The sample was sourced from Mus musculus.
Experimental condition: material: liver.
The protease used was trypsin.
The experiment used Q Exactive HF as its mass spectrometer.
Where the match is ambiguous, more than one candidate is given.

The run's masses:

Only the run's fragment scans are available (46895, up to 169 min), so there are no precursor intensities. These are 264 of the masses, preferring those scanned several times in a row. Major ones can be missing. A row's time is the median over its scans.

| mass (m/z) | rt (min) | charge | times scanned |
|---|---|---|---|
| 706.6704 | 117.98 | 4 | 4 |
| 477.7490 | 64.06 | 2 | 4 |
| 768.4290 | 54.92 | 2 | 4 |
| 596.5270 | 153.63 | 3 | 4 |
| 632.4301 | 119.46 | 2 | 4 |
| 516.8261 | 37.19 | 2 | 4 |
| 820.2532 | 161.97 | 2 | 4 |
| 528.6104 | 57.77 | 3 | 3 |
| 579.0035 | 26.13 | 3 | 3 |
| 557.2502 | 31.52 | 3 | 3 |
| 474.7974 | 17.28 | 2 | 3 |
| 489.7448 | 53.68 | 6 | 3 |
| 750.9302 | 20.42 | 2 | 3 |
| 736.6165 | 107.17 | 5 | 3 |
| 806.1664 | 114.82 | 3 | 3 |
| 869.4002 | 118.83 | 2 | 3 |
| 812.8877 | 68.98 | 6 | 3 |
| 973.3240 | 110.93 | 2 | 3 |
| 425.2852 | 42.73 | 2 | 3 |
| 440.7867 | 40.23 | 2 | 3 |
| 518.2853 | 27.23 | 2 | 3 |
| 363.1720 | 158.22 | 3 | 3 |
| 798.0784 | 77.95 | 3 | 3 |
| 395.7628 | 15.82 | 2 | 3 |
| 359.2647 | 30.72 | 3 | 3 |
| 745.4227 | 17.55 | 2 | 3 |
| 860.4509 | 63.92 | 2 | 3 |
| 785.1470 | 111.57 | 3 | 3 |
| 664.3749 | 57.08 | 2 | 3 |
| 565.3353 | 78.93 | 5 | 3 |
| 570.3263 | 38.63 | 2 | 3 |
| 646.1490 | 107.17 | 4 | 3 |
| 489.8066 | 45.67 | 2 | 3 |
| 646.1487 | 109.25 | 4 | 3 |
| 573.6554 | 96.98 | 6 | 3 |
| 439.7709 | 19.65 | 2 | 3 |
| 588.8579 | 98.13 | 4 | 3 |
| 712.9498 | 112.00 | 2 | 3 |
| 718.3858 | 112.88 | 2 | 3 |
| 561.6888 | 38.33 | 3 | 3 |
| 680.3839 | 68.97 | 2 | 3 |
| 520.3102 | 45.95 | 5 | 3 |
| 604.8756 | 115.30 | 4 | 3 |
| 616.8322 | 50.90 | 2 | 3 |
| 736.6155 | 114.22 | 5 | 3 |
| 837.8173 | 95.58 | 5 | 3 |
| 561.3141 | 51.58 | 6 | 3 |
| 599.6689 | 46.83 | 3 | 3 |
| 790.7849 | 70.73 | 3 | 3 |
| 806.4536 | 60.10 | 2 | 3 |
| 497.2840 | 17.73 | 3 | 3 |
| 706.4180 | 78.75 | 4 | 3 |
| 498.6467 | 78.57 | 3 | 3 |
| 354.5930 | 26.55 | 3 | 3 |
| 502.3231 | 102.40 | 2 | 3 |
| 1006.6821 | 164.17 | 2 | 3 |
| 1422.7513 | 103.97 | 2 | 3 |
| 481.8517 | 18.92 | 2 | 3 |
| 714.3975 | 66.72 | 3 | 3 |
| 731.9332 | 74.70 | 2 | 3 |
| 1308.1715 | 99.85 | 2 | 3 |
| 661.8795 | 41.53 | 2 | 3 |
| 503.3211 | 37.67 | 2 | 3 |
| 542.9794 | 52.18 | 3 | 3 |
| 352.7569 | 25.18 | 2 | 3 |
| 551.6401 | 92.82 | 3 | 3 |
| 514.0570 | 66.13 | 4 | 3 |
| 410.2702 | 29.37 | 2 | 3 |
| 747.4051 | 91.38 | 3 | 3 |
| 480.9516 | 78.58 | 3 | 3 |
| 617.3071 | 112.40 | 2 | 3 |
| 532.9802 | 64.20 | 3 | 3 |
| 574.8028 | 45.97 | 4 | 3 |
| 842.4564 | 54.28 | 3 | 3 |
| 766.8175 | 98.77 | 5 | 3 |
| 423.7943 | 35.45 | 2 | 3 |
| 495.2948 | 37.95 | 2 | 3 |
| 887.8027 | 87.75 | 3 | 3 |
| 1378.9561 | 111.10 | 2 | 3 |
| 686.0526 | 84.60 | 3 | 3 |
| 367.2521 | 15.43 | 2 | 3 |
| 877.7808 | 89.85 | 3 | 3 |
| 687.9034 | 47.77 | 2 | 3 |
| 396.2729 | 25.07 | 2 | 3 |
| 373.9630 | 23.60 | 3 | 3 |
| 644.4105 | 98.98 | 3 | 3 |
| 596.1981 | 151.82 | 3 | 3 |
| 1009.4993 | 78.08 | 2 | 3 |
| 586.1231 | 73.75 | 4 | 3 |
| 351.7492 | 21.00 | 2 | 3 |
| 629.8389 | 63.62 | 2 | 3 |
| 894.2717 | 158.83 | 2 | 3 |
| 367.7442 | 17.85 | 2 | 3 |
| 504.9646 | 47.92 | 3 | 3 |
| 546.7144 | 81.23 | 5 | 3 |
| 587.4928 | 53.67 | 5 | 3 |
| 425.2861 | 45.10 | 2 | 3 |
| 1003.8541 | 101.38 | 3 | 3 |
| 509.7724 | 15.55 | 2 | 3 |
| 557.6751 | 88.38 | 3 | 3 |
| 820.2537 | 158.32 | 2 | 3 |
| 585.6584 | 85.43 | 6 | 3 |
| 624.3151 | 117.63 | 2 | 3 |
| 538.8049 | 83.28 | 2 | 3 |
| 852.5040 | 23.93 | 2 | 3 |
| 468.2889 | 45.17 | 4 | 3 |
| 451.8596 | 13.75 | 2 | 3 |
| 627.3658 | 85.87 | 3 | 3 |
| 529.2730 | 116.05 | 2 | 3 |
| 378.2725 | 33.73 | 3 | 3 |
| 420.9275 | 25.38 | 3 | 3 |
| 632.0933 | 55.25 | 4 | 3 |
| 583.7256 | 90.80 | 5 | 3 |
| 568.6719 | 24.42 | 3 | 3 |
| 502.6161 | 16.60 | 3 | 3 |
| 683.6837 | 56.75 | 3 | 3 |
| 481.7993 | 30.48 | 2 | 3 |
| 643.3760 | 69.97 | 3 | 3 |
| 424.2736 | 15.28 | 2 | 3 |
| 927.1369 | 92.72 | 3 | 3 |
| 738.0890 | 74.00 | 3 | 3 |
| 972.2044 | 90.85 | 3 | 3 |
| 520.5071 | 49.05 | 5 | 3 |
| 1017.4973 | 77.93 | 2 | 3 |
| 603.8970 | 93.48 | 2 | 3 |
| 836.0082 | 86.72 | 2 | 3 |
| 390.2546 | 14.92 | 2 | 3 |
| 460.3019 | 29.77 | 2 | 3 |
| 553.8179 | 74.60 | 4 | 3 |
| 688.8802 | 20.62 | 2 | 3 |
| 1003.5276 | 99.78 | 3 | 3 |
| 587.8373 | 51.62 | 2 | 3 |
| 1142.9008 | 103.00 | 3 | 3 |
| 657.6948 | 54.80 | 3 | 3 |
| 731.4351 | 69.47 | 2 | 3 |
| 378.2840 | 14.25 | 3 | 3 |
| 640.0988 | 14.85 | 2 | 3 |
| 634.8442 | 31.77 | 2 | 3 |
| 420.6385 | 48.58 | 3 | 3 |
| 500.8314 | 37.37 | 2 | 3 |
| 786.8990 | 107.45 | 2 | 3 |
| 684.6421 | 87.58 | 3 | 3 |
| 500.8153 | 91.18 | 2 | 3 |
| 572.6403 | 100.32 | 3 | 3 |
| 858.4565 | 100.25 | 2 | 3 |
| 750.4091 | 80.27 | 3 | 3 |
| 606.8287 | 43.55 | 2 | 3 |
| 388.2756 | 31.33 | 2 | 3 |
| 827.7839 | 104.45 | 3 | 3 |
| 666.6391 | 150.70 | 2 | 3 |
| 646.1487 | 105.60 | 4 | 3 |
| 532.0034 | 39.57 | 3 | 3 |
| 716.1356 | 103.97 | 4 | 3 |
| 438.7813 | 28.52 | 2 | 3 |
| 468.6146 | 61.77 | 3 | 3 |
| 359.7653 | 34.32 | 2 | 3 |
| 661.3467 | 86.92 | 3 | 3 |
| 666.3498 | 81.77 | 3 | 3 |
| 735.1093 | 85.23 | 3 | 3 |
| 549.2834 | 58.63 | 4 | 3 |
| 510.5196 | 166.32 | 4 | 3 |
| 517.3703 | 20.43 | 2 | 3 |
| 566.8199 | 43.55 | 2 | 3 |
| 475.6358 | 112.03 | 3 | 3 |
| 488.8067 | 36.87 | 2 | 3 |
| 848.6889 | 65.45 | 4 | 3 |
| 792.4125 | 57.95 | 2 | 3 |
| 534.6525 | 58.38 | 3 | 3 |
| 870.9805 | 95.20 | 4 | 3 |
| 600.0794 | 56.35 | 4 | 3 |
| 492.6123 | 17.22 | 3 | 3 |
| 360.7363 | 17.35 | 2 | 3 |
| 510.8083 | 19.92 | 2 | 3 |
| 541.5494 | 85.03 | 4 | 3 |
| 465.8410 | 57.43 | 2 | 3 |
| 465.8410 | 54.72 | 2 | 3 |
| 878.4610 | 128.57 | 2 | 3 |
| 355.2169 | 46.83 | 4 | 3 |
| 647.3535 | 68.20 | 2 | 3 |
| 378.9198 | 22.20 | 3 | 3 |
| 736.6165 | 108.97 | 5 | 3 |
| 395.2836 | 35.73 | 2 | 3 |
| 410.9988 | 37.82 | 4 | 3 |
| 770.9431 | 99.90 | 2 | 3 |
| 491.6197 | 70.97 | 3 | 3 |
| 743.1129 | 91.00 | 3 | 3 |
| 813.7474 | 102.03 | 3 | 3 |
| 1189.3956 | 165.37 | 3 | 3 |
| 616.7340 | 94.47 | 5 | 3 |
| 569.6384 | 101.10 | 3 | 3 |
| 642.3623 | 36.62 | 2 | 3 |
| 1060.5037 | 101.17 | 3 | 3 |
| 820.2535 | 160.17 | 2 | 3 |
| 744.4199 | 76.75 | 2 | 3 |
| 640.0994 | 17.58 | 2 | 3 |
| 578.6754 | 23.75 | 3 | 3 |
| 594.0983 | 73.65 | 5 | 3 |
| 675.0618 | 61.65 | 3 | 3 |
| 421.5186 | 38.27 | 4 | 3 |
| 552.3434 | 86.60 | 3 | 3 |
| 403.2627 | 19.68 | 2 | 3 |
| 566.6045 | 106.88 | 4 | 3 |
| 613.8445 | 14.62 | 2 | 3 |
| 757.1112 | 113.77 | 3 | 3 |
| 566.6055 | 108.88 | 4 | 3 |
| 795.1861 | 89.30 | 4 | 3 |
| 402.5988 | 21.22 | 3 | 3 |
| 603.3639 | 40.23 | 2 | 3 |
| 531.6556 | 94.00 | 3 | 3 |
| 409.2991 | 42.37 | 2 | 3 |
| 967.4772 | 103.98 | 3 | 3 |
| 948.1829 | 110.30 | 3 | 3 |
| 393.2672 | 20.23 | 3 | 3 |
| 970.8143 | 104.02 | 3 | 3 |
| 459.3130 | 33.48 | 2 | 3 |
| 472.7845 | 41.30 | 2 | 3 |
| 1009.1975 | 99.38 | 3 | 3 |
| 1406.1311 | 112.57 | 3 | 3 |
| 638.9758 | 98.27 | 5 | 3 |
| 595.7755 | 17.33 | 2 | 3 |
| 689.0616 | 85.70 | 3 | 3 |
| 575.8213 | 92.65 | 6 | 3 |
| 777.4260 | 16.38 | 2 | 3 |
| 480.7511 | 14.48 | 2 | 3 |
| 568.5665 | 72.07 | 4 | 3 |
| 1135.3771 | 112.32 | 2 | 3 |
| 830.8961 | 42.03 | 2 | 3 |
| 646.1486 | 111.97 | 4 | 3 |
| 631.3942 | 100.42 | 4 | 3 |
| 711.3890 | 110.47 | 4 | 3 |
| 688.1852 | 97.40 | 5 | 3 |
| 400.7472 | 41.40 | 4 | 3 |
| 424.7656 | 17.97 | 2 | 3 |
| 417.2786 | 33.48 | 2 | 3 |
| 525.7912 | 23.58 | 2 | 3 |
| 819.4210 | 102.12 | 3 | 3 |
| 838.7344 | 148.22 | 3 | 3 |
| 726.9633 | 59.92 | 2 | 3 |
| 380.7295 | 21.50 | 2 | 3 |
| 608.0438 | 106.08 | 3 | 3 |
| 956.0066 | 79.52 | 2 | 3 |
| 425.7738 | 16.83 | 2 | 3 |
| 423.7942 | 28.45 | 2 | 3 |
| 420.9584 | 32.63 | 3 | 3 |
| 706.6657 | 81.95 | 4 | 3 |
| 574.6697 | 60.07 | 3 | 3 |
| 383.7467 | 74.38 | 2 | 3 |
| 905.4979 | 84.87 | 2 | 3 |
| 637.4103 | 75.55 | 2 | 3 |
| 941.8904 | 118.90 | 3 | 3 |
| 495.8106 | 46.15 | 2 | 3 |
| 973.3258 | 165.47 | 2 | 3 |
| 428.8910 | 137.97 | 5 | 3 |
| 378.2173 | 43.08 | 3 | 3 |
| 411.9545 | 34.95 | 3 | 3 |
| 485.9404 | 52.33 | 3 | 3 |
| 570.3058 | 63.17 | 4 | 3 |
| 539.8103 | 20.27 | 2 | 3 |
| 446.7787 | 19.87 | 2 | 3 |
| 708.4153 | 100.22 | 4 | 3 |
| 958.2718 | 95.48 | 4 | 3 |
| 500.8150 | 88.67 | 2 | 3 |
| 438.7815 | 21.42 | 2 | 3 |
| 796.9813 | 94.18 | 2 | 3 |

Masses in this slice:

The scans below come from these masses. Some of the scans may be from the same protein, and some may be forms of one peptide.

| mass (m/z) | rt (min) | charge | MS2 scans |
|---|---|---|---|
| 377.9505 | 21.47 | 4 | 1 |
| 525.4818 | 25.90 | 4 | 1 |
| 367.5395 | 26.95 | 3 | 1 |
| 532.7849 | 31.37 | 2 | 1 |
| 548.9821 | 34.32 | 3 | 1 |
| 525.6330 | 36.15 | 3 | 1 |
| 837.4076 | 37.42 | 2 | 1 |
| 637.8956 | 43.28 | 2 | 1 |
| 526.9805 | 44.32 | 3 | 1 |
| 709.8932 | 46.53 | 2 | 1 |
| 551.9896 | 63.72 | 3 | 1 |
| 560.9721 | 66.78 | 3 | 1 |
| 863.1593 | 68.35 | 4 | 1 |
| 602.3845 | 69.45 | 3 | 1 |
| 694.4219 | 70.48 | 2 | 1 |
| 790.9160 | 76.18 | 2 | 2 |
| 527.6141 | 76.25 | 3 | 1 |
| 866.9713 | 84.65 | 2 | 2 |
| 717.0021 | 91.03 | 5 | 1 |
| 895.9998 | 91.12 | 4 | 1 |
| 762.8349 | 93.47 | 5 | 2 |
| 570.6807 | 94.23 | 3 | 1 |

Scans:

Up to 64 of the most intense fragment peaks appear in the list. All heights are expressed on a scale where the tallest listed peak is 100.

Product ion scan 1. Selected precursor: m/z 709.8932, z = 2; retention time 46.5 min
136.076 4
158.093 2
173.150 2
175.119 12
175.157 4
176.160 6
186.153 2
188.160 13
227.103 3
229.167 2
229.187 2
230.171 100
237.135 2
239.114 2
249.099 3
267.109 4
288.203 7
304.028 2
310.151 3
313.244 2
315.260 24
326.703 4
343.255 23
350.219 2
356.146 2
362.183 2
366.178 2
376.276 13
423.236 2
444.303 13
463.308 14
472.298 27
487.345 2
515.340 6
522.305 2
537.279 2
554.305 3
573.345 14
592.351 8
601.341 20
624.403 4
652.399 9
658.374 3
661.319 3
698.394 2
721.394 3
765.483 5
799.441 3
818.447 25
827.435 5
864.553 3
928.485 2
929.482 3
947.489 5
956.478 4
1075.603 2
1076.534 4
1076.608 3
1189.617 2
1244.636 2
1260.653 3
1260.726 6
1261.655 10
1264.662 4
Fragment annotation:
ion	m/z
y1+	376.28
y2+	463.31
y3+	592.35
y4+	721.39
y5+	818.45
y6+	947.49
y7+	1076.53
b1+	343.26
b2+	472.30
b3+	601.34
b4+	698.39
b5+	827.44
b6+	956.48
y6-H2O+	929.48
a1+	315.26
a2+	444.30
a3+	573.35
a5+	799.44
a6+	928.49
internal EP	227.10
internal EEP	356.15
intact tag	230.17
Leading candidate: [+229.1629]-LEEPEESK[+229.1629]
Probability correct: 99%
Source protein: Eukaryotic translation initiation factor 3 subunit J-A (Eif3j1, Q3UGC7) (or a close relative)
Probable co-eluting peptide: [+229.1629]-ITAHLVHELR (2+, m/z 709.43): y1+ 175.12, y2+ 288.20, b3+ 515.34, y4+ 554.31, b4+ 652.40, b5+ 765.48, b6+ 864.55, y9+ 1075.60

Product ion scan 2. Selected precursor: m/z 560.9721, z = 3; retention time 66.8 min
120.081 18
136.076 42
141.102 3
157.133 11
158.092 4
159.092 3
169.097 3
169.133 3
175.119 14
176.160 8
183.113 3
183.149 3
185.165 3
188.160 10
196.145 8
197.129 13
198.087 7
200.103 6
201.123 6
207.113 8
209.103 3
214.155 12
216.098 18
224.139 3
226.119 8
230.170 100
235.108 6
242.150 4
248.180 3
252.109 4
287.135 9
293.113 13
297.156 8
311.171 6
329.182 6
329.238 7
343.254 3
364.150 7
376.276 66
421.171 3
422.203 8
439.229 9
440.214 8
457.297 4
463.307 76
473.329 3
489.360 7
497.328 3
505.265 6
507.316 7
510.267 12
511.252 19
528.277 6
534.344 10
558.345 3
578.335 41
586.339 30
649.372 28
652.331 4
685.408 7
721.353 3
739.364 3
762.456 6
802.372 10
Fragment annotation:
ion	m/z
y1+	376.28
y2+	463.31
y3+	578.34
y4+	649.37
y5+	762.46
b2+	242.15
b3+	329.18
b5+	528.28
b2-H2O+	224.14
b3-H2O+	311.17
b4-H2O+	439.23
b4-NH3+	440.21
b5-H2O+	510.27
b5-NH3+	511.25
b7-H2O+	802.37
a2+	214.16
internal IS-H2O	183.11
internal SQ-H2O	198.09
internal QA	200.10
internal IS	201.12
internal AY-CO	207.11
internal SQ	216.10
internal AY	235.11
internal SQA	287.14
internal YE	293.11
internal AYE	364.15
internal YEVL	505.27
imm. Y	136.08
intact tag	230.17
Leading candidate: QISQAYEVLADSK[+229.1629]
Probability correct: 99%
Source protein: DnaJ homolog subfamily A member 1 (Dnaja1, P63037)

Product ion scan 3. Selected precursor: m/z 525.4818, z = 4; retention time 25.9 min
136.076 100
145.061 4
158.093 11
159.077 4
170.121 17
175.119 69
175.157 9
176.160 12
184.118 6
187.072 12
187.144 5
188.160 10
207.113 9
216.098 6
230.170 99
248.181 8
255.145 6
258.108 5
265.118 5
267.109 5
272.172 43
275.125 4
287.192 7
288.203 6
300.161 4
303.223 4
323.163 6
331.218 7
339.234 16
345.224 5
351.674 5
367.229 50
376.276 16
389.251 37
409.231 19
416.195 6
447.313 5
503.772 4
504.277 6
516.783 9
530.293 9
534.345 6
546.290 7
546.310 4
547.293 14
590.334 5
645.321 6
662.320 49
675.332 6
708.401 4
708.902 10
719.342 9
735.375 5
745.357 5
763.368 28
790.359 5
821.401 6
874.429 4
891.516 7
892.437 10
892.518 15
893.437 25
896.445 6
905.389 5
Fragment annotation:
ion	m/z
y1+	175.12
y2+	272.17
y3+	409.23
y4+	546.29
y5+	675.33
y6+	790.36
y7+	905.39
b1+	367.23
b1++	184.12
b2+	530.29
b3+	645.32
b3++	323.16
b4++	351.67
b5++	416.20
y1-NH3+	158.09
y2-NH3+	255.15
a1+	339.23
internal GE-CO	159.08
internal GE	187.07
internal GEA	258.11
internal EH	267.11
internal HH	275.13
imm. Y	136.08
intact tag	230.17
Leading candidate: [+229.1629]-HYN[+0.9840]GEAYEDDEHHPR
Probability correct: 99%
Source protein: DnaJ homolog subfamily A member 1 (Dnaja1, P63037)

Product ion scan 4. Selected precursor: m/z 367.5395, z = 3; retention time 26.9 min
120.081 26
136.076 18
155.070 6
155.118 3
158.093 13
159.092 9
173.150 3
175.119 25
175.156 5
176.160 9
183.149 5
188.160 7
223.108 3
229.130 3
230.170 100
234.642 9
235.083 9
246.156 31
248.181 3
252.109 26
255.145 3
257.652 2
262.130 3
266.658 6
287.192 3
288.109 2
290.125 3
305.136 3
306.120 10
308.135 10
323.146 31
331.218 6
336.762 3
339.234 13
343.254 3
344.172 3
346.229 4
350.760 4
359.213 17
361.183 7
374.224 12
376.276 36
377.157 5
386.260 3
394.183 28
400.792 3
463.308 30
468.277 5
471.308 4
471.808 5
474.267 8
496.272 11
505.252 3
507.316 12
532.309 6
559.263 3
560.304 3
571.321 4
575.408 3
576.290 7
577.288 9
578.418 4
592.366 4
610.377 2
Fragment annotation:
ion	m/z
y1+	376.28
y2+	463.31
y3+	610.38
b2+	252.11
b3+	323.15
b4+	394.18
y3-H2O+	592.37
b2-NH3+	235.08
b3-H2O+	305.14
b3-NH3+	306.12
b4-NH3+	377.16
imm. F	120.08
intact tag	230.17
Leading candidate: NHAAPFSK[+229.1629]
Probability correct: 99%
Source protein: Heat shock 70 kDa protein 4 (Hspa4, Q61316) (or a close relative)

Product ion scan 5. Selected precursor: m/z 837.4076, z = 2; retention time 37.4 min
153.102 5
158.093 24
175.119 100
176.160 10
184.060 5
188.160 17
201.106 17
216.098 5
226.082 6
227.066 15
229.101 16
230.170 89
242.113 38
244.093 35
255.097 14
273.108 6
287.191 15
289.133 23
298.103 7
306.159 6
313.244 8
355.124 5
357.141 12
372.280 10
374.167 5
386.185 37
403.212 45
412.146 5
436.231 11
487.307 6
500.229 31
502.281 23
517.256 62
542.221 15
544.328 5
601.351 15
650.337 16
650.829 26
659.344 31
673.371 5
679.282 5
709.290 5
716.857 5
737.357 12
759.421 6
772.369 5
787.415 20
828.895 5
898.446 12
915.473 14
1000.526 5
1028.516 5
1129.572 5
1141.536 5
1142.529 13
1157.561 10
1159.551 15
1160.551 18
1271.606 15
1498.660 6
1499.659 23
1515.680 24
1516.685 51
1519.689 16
Fragment annotation:
ion	m/z
y1+	175.12
y2+	306.16
y3+	403.21
y4+	517.26
y6++	502.28
y9++	659.34
y10++	716.86
b2+	242.11
b3+	357.14
b5+	542.22
b7+	1028.52
b8+	1157.56
b9+	1271.61
y1-NH3+	158.09
y2-NH3+	289.13
y3-NH3+	386.19
y4-NH3+	500.23
y9-H2O++	650.34
y9-NH3++	650.83
y11-NH3++	772.37
a7+	1000.53
a8+	1129.57
p-NH3++	828.90
internal PM-CO	201.11
internal QD-CO	216.10
internal PM	229.10
internal QD	244.09
internal EK[+229.1629]	487.31
internal GEK[+229.1629]	544.33
internal K[+229.1629]EN	601.35
internal GEK[+229.1629]E	673.37
intact tag	230.17
Leading candidate: [+42.0106]-AQDQGEK[+229.1629]ENPMR
Probability correct: 99%
Source protein: Large ribosomal subunit protein uL5 (Rpl11, Q9CXW4)

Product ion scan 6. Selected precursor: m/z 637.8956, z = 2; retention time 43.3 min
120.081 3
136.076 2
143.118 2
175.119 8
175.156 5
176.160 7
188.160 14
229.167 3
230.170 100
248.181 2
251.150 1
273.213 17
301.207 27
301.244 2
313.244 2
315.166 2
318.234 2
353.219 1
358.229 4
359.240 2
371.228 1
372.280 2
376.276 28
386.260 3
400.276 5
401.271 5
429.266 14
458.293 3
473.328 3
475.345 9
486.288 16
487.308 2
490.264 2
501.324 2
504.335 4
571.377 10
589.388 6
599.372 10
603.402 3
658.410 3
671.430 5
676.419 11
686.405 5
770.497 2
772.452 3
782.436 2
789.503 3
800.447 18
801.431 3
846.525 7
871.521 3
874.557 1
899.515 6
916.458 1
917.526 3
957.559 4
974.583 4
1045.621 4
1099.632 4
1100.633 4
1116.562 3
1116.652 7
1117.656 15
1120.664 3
Fragment annotation:
ion	m/z
y1+	376.28
y2+	475.35
y3+	589.39
y4+	676.42
y5+	789.50
y6+	846.53
y7+	974.58
b1+	301.21
b2+	429.27
b3+	486.29
b4+	599.37
b5+	686.41
b6+	800.45
b7+	899.52
y3-H2O+	571.38
y4-H2O+	658.41
y7-NH3+	957.56
b6-H2O+	782.44
a1+	273.21
a2+	401.27
a3+	458.29
a6+	772.45
a7+	871.52
internal LSN	315.17
intact tag	230.17
Leading candidate: [+229.1629]-AQGLSNVK[+229.1629]
Probability correct: 99%
Source protein: Methyltransferase-like 26 (Mettl26, Q9DCS2)

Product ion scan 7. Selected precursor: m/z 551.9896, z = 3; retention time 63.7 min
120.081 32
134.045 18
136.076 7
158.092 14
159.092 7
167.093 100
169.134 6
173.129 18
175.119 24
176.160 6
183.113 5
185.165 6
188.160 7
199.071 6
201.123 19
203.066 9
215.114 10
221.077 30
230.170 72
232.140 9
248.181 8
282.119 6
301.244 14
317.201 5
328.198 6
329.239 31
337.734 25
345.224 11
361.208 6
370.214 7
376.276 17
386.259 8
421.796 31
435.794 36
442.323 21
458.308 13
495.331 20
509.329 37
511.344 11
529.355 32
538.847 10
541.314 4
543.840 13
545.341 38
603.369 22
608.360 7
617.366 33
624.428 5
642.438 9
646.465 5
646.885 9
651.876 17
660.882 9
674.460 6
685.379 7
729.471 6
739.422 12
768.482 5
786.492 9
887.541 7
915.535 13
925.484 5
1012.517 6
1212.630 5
Fragment annotation:
ion	m/z
y1+	376.28
y4+	739.42
y4++	370.21
b5+	786.49
b6+	915.54
y4-H2O++	361.21
b5-H2O+	768.48
a6+	887.54
imm. Y	136.08
intact tag	230.17
Leading candidate: [+229.1629]-TTLLQEEYAK[+229.1629]
Probability correct: 90%
Source protein: Kinetochore protein Nuf2 (Nuf2, Q99P69)

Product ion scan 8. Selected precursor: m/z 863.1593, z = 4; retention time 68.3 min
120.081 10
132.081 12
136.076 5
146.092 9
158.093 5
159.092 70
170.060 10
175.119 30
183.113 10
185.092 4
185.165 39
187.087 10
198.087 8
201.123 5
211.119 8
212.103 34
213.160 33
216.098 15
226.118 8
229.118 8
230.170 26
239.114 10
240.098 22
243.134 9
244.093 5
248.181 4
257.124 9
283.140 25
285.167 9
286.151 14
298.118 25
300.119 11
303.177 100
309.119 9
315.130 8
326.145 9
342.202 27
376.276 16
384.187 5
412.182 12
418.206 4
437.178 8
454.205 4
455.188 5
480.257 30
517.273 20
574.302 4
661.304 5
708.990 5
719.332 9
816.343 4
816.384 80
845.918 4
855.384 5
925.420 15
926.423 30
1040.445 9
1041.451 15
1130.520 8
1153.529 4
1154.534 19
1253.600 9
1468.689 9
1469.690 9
Fragment annotation:
ion	m/z
y1+	175.12
y2+	303.18
y3+	418.21
y4+	517.27
y6+	719.33
y7+	816.38
y9+	1130.52
b2+	213.16
b3+	342.20
b17++	845.92
b24++	1253.60
y1-NH3+	158.09
y2-H2O+	285.17
y2-NH3+	286.15
a2+	185.17
internal PS	185.09
internal ASG-H2O	198.09
internal EV-CO	201.12
internal PN	212.10
internal ASG	216.10
internal QP	226.12
internal EV	229.12
internal LE	243.13
internal DQ	244.09
internal PNA	283.14
internal PSD	300.12
internal NAE	315.13
internal PNAE	412.18
imm. F	120.08
imm. W	159.09
Leading candidate: VLEVASGSGQHAAHFAQAFPNAEWQPSDVDQR
Probability correct: 90%
Source protein: Methyltransferase-like 26 (Mettl26, Q9DCS2)

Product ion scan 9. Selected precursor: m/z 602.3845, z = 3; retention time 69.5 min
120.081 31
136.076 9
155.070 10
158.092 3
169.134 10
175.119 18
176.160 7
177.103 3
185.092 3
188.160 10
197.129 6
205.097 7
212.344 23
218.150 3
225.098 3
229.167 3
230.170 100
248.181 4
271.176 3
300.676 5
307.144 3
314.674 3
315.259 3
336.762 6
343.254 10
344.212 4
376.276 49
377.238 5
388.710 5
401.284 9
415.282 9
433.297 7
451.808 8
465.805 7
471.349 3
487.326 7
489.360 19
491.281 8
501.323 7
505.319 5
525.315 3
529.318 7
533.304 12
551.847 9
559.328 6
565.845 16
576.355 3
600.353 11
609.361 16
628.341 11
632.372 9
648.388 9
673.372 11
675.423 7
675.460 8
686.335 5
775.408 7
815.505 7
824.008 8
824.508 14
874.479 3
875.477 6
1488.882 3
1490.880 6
Fragment annotation:
ion	m/z
y1+	376.28
y2+	489.36
y4+	675.46
b1+	343.25
b3++	415.28
b4++	465.81
b5++	501.32
b6++	565.85
b7++	609.36
y2-H2O+	471.35
b7-H2O++	600.35
a1+	315.26
intact tag	230.17
Leading candidate: [+229.1629]-LK[+229.1629]ETAESVLK[+229.1629]
Probability correct: 99%
Source protein: Heat shock 70 kDa protein 4 (Hspa4, Q61316)
Probable co-eluting peptide: [+229.1629]-NFHFVHSSADVDSVVSGTLR (4+, m/z 601.56): y1+ 175.12, b2+ 491.28, y5+ 533.30, b3+ 628.34, y6+ 632.37, b4+ 775.41, b5+ 874.48

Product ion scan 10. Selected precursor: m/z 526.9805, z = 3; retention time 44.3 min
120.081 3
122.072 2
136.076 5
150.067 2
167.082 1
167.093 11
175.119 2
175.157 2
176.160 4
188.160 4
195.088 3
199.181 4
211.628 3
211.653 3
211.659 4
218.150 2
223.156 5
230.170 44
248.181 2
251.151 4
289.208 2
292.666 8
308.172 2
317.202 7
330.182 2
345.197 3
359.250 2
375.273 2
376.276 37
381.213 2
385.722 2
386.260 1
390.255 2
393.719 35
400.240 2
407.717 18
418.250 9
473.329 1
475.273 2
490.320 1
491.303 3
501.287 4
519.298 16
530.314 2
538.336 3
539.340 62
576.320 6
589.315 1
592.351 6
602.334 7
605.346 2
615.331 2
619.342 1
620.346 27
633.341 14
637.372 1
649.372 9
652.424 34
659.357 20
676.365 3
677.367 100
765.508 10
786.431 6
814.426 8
Fragment annotation:
ion	m/z
y1+	376.28
y2+	539.34
y3+	652.42
y4+	765.51
b1+	317.20
b2+	418.25
b3+	519.30
b4+	620.35
b5+	677.37
b6+	814.43
b6++	407.72
b9++	602.33
y1-NH3+	359.25
b2-H2O+	400.24
b3-H2O+	501.29
b5-H2O+	659.36
a1+	289.21
a2+	390.26
a3+	491.30
a4+	592.35
a5+	649.37
a6+	786.43
internal GH-CO	167.09
internal GH	195.09
internal HL-CO	223.16
internal HL	251.15
internal GHL	308.17
imm. Y	136.08
intact tag	230.17
Leading candidate: [+229.1629]-STTTGHLIYK[+229.1629]
Probability correct: 99%
Source protein: Elongation factor 1-alpha 1 (Eef1a1, P10126) (or a close relative)

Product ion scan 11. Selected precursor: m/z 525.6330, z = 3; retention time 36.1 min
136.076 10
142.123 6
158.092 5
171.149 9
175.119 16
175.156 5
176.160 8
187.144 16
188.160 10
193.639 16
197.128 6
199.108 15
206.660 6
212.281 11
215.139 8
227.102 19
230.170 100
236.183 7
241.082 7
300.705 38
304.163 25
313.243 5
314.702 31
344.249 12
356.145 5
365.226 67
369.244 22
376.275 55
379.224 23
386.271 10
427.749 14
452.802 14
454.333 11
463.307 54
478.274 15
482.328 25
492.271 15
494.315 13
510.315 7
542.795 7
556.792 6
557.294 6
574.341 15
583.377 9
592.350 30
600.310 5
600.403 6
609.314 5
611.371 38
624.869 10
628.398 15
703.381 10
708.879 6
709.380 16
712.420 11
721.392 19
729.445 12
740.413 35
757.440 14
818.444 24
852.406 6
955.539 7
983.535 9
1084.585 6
Relative to scan 1, this peptide measures about 156.11 Da heavier. Shared peaks include scan 1's y1+, y2+, y3+, y4+ and y5+. Moved by the same mass: scan 1's b2+ to 628.40 (b3+ here), b3+ to 757.44 (b4+ here), b5+ to 983.54 (b6+ here).
Fragment annotation:
ion	m/z
y1+	376.28
y2+	463.31
y3+	592.35
y4+	721.39
y5+	818.44
b1+	386.27
b1++	193.64
b3+	628.40
b3++	314.70
b4+	757.44
b4++	379.22
b5++	427.75
b6+	983.54
b6++	492.27
b7++	556.79
b8++	600.31
y3-H2O+	574.34
y4-H2O+	703.38
b2-NH3+	482.33
b3-NH3+	611.37
b4-NH3+	740.41
a3+	600.40
a4+	729.45
a6+	955.54
internal EP-CO	199.11
internal EP	227.10
internal EEP	356.15
intact tag	230.17
b7++ isotope	557.29
Leading candidate: [+229.1629]-RLEEPEESK[+229.1629]
Probability correct: 99%
Source protein: Eukaryotic translation initiation factor 3 subunit J-A (Eif3j1, Q3UGC7) (or a close relative)

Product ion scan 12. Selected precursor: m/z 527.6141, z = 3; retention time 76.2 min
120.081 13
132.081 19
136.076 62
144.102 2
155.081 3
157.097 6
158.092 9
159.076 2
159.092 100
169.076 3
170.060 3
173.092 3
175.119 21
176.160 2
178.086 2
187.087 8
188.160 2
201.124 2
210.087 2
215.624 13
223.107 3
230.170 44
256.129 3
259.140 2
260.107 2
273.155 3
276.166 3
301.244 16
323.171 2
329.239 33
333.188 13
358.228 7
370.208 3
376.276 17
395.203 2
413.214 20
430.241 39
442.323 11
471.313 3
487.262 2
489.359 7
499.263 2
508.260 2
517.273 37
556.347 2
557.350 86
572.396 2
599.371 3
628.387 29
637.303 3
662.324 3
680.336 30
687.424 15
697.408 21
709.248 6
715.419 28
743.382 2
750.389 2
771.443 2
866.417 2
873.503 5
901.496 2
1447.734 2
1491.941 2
Fragment annotation:
ion	m/z
y1+	175.12
y2+	276.17
y3+	333.19
y4+	430.24
y4++	215.62
y5+	517.27
y5++	259.14
y6+	680.34
y7+	866.42
b1+	329.24
b2+	442.32
b3+	557.35
b4+	628.39
b5+	715.42
b6+	901.50
y1-NH3+	158.09
y4-NH3+	413.21
y5-H2O+	499.26
y6-H2O+	662.32
b5-H2O+	697.41
a1+	301.24
a5+	687.42
a6+	873.50
internal PG	155.08
internal AS	159.08
internal PGT	256.13
imm. Y	136.08
imm. W	159.09
intact tag	230.17
Leading candidate: [+229.1629]-VLDASWYSPGTR
Probability correct: 99%
Source protein: Thiosulfate sulfurtransferase (Tst, P52196)

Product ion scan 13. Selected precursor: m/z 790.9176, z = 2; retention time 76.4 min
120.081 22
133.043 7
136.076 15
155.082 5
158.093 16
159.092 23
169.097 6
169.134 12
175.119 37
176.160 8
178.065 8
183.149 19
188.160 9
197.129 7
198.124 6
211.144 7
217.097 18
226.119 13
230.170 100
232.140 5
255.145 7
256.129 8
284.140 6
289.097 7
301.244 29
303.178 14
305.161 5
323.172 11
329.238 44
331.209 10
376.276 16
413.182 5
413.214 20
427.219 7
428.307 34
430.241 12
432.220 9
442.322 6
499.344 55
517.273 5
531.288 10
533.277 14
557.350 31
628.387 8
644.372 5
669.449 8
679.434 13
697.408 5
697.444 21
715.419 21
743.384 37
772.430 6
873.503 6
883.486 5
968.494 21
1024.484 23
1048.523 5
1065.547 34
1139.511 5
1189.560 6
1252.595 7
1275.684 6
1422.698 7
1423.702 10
The same neutral mass as scan 12, at another charge and at about the same time. The peaks in common include scan 12's b1+, b2+, b3+, b4+, b5+, y1+, y4+ and y5+.
Fragment annotation:
ion	m/z
y1+	175.12
y4+	430.24
y5+	517.27
y9+	1024.48
y10+	1139.51
y11+	1252.60
b1+	329.24
b2+	442.32
b3+	557.35
b4+	628.39
b5+	715.42
y1-NH3+	158.09
y4-NH3+	413.21
b5-H2O+	697.41
b6-H2O+	883.49
a1+	301.24
internal PGT	256.13
imm. Y	136.08
imm. W	159.09
intact tag	230.17
Leading candidate: [+229.1629]-VLDASWYSPGTR
Probability correct: 99%
Source protein: Thiosulfate sulfurtransferase (Tst, P52196)

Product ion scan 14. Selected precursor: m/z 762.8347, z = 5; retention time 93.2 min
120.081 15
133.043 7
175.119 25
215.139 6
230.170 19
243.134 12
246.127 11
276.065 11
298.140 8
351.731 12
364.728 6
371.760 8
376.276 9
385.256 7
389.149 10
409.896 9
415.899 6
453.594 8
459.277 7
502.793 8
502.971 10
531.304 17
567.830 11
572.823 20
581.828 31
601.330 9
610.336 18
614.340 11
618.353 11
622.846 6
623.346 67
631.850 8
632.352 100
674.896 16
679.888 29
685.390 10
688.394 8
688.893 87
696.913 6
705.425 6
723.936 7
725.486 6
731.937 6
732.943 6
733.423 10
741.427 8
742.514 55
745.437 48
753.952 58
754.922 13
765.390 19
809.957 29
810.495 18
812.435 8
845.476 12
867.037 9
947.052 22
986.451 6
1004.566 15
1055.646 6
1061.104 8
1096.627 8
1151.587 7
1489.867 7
Fragment annotation:
ion	m/z
y1+	175.12
y3+	385.26
y4+	742.51
y4++	371.76
y7+	1055.65
y10++	705.43
y11++	753.95
y11+++	502.97
y12++	810.50
y13++	867.04
y14++	947.05
y16++	1061.10
y17++	1096.63
b2++	351.73
b5++	459.28
b6++	502.79
b7++	531.30
b8++	581.83
b9++	632.35
b10++	688.89
b11+	1489.87
b11++	745.44
b12++	809.96
b13++	845.48
y4-NH3+	725.49
y10-NH3++	696.91
b8-H2O++	572.82
b9-H2O++	623.35
b10-H2O++	679.89
internal TL	215.14
internal LE	243.13
internal DC[+57.0215]	276.07
internal LDC[+57.0215]	389.15
imm. C(cam)	133.04
intact tag	230.17
Leading candidate: [+229.1629]-K[+229.1629]DGSASGTTLLEALDC[+57.0215]ILPPTRPTDK[+229.1629]PLR
Probability correct: 99%
Source protein: Elongation factor 1-alpha 1 (Eef1a1, P10126)

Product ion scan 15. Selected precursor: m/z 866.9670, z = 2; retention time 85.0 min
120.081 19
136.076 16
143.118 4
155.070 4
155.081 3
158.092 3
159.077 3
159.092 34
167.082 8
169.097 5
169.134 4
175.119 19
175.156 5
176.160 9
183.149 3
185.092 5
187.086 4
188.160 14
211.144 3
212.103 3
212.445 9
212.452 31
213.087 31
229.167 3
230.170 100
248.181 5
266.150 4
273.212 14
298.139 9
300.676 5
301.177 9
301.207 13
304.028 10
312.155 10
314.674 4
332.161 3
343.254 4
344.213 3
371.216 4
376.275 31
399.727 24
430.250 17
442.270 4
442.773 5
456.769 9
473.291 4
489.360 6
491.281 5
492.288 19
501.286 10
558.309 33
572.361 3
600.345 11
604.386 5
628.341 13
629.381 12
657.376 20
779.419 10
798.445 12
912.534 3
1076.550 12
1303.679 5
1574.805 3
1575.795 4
Fragment annotation:
ion	m/z
y1+	175.12
y6+	779.42
y9+	1076.55
y12+	1303.68
b1+	301.21
b2+	430.25
b3+	501.29
b4+	558.31
b5+	657.38
y1-NH3+	158.09
a1+	273.21
a3+	473.29
a5+	629.38
internal PAE	298.14
imm. F	120.08
imm. W	159.09
intact tag	230.17
Leading candidate: [+229.1629]-AEAGVPAEFGIWTR
Probability correct: 99%
Source protein: a variant or close relative of Filamin-A (Flna, Q8BTM8)

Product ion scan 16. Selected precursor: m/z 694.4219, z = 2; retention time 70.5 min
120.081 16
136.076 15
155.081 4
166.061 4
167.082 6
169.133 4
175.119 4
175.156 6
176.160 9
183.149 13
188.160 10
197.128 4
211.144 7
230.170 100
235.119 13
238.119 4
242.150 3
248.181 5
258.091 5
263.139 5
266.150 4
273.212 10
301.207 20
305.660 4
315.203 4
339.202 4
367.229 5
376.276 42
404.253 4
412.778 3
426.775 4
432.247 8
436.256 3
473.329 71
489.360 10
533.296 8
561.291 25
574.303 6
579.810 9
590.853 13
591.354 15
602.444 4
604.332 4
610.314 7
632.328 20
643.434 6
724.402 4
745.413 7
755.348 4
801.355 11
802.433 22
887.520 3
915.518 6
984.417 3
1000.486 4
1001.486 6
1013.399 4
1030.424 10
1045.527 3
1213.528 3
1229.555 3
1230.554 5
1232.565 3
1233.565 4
Fragment annotation:
ion	m/z
y1+	376.28
y2+	473.33
y4+	643.43
b1+	301.21
b2+	432.25
b3+	561.29
b4+	632.33
b5+	745.41
b6+	802.43
b7+	915.52
a1+	273.21
a2+	404.25
a3+	533.30
a4+	604.33
a7+	887.52
internal AIG	242.15
intact tag	230.17
Leading candidate: [+229.1629]-AMEAIGLPK[+229.1629]
Probability correct: 99%
Source protein: Ras GTPase-activating-like protein IQGAP2 (Iqgap2, Q3UQ44)

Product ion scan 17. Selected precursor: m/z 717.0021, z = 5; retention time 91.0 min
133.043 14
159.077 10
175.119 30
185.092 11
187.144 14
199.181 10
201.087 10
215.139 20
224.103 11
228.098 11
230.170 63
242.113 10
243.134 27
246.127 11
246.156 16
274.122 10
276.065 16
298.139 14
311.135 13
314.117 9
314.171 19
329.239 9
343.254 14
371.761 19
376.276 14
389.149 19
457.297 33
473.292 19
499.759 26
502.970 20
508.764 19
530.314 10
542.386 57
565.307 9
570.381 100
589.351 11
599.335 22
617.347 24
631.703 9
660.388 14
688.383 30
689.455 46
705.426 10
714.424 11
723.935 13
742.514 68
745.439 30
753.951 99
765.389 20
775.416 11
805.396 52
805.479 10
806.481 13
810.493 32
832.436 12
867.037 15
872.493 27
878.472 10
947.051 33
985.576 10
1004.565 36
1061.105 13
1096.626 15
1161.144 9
Against scan 14, the neutral mass is about 229.16 Da lighter. Recurring here: that scan's y10++, y11++, y11+++, y12++, y13++, y14++, y16++ and y17++.
Fragment annotation:
ion	m/z
y1+	175.12
y4+	742.51
y4++	371.76
y10++	705.43
y11++	753.95
y11+++	502.97
y12++	810.49
y13++	867.04
y14++	947.05
y14+++	631.70
y15++	1004.57
y16++	1061.11
y17++	1096.63
y18++	1161.14
b2+	473.29
b3+	530.31
b4+	617.35
b5+	688.38
b6+	775.42
b7+	832.44
y11-NH3++	745.44
b4-H2O+	599.34
b9-H2O++	508.76
b10-H2O++	565.31
a4+	589.35
a5+	660.39
internal SA	159.08
internal TL-CO	187.14
internal EA	201.09
internal TL	215.14
internal LE	243.13
internal C[+57.0215]I-CO	246.13
internal C[+57.0215]I	274.12
internal DC[+57.0215]	276.07
internal LEA	314.17
internal LDC[+57.0215]	389.15
imm. C(cam)	133.04
intact tag	230.17
Leading candidate: K[+229.1629]DGSASGTTLLEALDC[+57.0215]ILPPTRPTDK[+229.1629]PLR
Probability correct: 99%
Source protein: Elongation factor 1-alpha 1 (Eef1a1, P10126)

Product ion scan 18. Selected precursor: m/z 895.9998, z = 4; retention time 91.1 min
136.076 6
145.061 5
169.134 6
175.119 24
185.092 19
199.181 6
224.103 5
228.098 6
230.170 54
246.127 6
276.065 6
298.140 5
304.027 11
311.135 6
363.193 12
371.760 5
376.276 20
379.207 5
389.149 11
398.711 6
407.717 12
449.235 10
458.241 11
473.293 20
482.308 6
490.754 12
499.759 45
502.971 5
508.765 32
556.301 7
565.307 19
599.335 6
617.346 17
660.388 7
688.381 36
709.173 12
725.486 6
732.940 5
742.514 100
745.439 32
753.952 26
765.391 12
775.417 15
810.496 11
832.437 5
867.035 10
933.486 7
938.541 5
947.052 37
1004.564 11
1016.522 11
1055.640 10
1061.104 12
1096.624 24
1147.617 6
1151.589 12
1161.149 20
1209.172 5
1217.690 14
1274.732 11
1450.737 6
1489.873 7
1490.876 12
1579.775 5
Same neutral mass as scan 17, in a different charge state and at about the same time. Shared peaks include that scan's y11+++, y12++, y13++, y14++, y15++, y16++, y17++ and y18++.
Fragment annotation:
ion	m/z
y1+	175.12
y4+	742.51
y4++	371.76
y7+	1055.64
y11++	753.95
y11+++	502.97
y12++	810.50
y13++	867.04
y14++	947.05
y15++	1004.56
y16++	1061.10
y17++	1096.62
y18++	1161.15
y19++	1217.69
b2+	473.29
b4+	617.35
b5+	688.38
b6+	775.42
b7+	832.44
b8+	933.49
b10+	1147.62
y4-NH3+	725.49
y11-NH3+	1489.87
y11-NH3++	745.44
y14-NH3++	938.54
y19-NH3++	1209.17
b4-H2O+	599.34
b6-H2O++	379.21
b7-H2O++	407.72
b8-H2O++	458.24
b9-H2O+	1016.52
b9-H2O++	508.77
b10-H2O++	565.31
a5+	660.39
internal GS	145.06
internal DC[+57.0215]	276.07
internal LDC[+57.0215]	389.15
intact tag	230.17
Leading candidate: K[+229.1629]DGSASGTTLLEALDC[+57.0215]ILPPTRPTDK[+229.1629]PLR
Probability correct: 99%
Source protein: Elongation factor 1-alpha 1 (Eef1a1, P10126)

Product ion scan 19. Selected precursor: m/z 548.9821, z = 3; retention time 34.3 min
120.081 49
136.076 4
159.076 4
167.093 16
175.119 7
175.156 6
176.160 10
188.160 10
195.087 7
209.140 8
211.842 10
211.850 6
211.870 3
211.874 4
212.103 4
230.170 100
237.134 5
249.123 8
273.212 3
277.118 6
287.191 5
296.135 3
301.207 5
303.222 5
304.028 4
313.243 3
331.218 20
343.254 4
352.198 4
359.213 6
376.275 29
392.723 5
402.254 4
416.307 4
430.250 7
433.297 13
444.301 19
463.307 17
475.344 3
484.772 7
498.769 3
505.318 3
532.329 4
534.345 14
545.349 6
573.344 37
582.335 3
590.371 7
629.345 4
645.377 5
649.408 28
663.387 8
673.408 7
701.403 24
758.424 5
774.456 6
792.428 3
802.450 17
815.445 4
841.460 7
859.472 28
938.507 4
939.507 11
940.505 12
Fragment annotation:
ion	m/z
y1+	376.28
y2+	463.31
y4+	649.41
b1+	331.22
b2+	444.30
b3+	573.34
b4+	701.40
b5+	802.45
b6+	859.47
b7++	498.77
y3-H2O+	532.33
b6-H2O+	841.46
a1+	303.22
a2+	416.31
a3+	545.35
a4+	673.41
a5+	774.46
internal TGH	296.14
intact tag	230.17
Leading candidate: [+229.1629]-TLEQTGHVSSK[+229.1629]
Probability correct: 99%
Source protein: Ras GTPase-activating-like protein IQGAP2 (Iqgap2, Q3UQ44)

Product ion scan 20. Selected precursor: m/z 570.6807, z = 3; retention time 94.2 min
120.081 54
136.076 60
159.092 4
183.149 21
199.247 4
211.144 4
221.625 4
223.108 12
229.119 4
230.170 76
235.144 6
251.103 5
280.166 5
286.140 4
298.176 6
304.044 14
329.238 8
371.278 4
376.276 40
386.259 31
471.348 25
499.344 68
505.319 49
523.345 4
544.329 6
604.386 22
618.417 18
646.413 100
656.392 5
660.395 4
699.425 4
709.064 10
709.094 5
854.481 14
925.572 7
Fragment annotation:
ion	m/z
y1+	376.28
y2+	505.32
y3+	604.39
y5+	854.48
b1+	329.24
b2+	386.26
b3+	499.34
b4+	646.41
b7-H2O+	925.57
a3+	471.35
a4+	618.42
internal PI-CO	183.15
internal PI	211.14
internal SY-CO	223.11
internal VE	229.12
internal SY	251.10
internal PIS-H2O	280.17
internal PIS	298.18
imm. F	120.08
imm. Y	136.08
intact tag	230.17
Leading candidate: [+229.1629]-VGIFPISYVEK[+229.1629]
Probability correct: 99%
Source protein: Sorbin and SH3 domain-containing protein 2 (Sorbs2, Q3UTJ2)

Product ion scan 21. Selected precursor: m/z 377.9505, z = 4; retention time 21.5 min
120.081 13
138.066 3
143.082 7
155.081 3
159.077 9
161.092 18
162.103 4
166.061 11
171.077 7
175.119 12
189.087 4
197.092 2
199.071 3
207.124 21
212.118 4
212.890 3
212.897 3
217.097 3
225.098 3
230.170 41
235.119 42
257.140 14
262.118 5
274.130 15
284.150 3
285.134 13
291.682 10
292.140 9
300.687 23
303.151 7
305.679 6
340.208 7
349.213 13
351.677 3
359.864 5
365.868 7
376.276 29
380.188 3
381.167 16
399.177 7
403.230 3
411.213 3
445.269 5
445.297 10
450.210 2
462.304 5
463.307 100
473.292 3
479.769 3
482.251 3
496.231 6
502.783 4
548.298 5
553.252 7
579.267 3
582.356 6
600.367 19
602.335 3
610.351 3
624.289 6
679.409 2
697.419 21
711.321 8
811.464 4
Fragment annotation: none made
Leading candidate: unassigned

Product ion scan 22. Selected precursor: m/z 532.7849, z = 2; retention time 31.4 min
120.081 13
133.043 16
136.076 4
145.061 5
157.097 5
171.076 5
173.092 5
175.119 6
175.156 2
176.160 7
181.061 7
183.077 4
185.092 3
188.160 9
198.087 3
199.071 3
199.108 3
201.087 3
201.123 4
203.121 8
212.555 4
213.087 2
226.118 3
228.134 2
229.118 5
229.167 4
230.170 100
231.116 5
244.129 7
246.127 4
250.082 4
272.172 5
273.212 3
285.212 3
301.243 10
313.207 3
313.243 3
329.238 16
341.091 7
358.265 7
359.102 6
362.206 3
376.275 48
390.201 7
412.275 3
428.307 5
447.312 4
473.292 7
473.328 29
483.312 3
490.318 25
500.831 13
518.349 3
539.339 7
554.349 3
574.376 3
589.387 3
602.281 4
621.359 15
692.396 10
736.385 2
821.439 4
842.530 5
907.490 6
Fragment annotation:
ion	m/z
y1+	376.28
y2+	490.32
y3+	621.36
y4+	692.40
y5+	821.44
b2+	145.06
b3+	244.13
y1-H2O+	358.27
y2-NH3+	473.29
b3-H2O+	226.12
intact tag	230.17
Leading candidate: SGVEAMNK[+229.1629]
Probability correct: 99%
Source protein: 2,4-dienoyl-CoA reductase [(3E)-enoyl-CoA-producing], mitochondrial (Decr1, Q9CQ62)

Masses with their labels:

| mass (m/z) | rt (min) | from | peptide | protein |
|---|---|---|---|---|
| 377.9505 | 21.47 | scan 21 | unknown | - |
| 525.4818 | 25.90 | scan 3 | [+229.1629]-HYN[+0.9840]GEAYEDDEHHPR | Dnaja1 |
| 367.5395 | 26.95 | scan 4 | NHAAPFSK[+229.1629] | Hspa4 (or a close relative) |
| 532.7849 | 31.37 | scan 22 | SGVEAMNK[+229.1629] | Decr1 |
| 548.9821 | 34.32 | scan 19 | [+229.1629]-TLEQTGHVSSK[+229.1629] | Iqgap2 |
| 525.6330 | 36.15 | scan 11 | [+229.1629]-RLEEPEESK[+229.1629] | Eif3j1 (or a close relative) |
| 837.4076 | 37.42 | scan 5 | [+42.0106]-AQDQGEK[+229.1629]ENPMR | Rpl11 |
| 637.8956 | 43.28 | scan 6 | [+229.1629]-AQGLSNVK[+229.1629] | Mettl26 |
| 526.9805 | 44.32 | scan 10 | [+229.1629]-STTTGHLIYK[+229.1629] | Eef1a1 (or a close relative) |
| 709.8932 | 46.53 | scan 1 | [+229.1629]-LEEPEESK[+229.1629] | Eif3j1 (or a close relative) |
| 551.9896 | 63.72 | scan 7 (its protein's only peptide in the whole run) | [+229.1629]-TTLLQEEYAK[+229.1629] | Nuf2 (rests on one peptide) |
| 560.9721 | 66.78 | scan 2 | QISQAYEVLADSK[+229.1629] | Dnaja1 |
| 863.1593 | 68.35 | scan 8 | VLEVASGSGQHAAHFAQAFPNAEWQPSDVDQR | Mettl26 |
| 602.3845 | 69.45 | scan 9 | [+229.1629]-LK[+229.1629]ETAESVLK[+229.1629] | Hspa4 |
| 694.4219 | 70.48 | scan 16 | [+229.1629]-AMEAIGLPK[+229.1629] | Iqgap2 |
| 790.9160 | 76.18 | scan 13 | [+229.1629]-VLDASWYSPGTR | Tst |
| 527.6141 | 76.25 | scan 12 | [+229.1629]-VLDASWYSPGTR | Tst |
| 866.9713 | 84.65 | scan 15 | [+229.1629]-AEAGVPAEFGIWTR | a variant or close relative of Flna |
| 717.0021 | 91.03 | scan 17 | K[+229.1629]DGSASGTTLLEALDC[+57.0215]ILPPTRPTDK[+229.1629]PLR | Eef1a1 |
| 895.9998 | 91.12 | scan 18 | K[+229.1629]DGSASGTTLLEALDC[+57.0215]ILPPTRPTDK[+229.1629]PLR | Eef1a1 |
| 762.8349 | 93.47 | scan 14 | [+229.1629]-K[+229.1629]DGSASGTTLLEALDC[+57.0215]ILPPTRPTDK[+229.1629]PLR | Eef1a1 |
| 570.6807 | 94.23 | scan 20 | [+229.1629]-VGIFPISYVEK[+229.1629] | Sorbs2 |

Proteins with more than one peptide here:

- Scans 1 and 11: 2 peptides of Eukaryotic translation initiation factor 3 subunit J-A (Eif3j1, Q3UGC7). These scans cover residues 101-109 of its 261 residues. Each could also come from a close relative.
- Scans 2 and 3: 2 peptides of DnaJ homolog subfamily A member 1 (Dnaja1, P63037). These scans cover residues 47-59 and 375-389 of its 397 residues.
- Scans 4 and 9: 2 peptides of Heat shock 70 kDa protein 4 (Hspa4, Q61316). These scans cover residues 125-134 and 423-430 of its 841 residues. 1 of the peptides could also come from a close relative.
- Scans 6 and 8: 2 peptides of Methyltransferase-like 26 (Mettl26, Q9DCS2). These scans cover residues 31-62 and 73-80 of its 204 residues.
- Scans 10, 14, 17 and 18: 2 peptides of Elongation factor 1-alpha 1 (Eef1a1, P10126). These scans cover residues 21-30 and 219-247 of its 462 residues. 1 of the peptides could also come from a close relative.
- Scans 16 and 19: 2 peptides of Ras GTPase-activating-like protein IQGAP2 (Iqgap2, Q3UQ44). These scans cover residues 119-127 and 1380-1390 of its 1575 residues.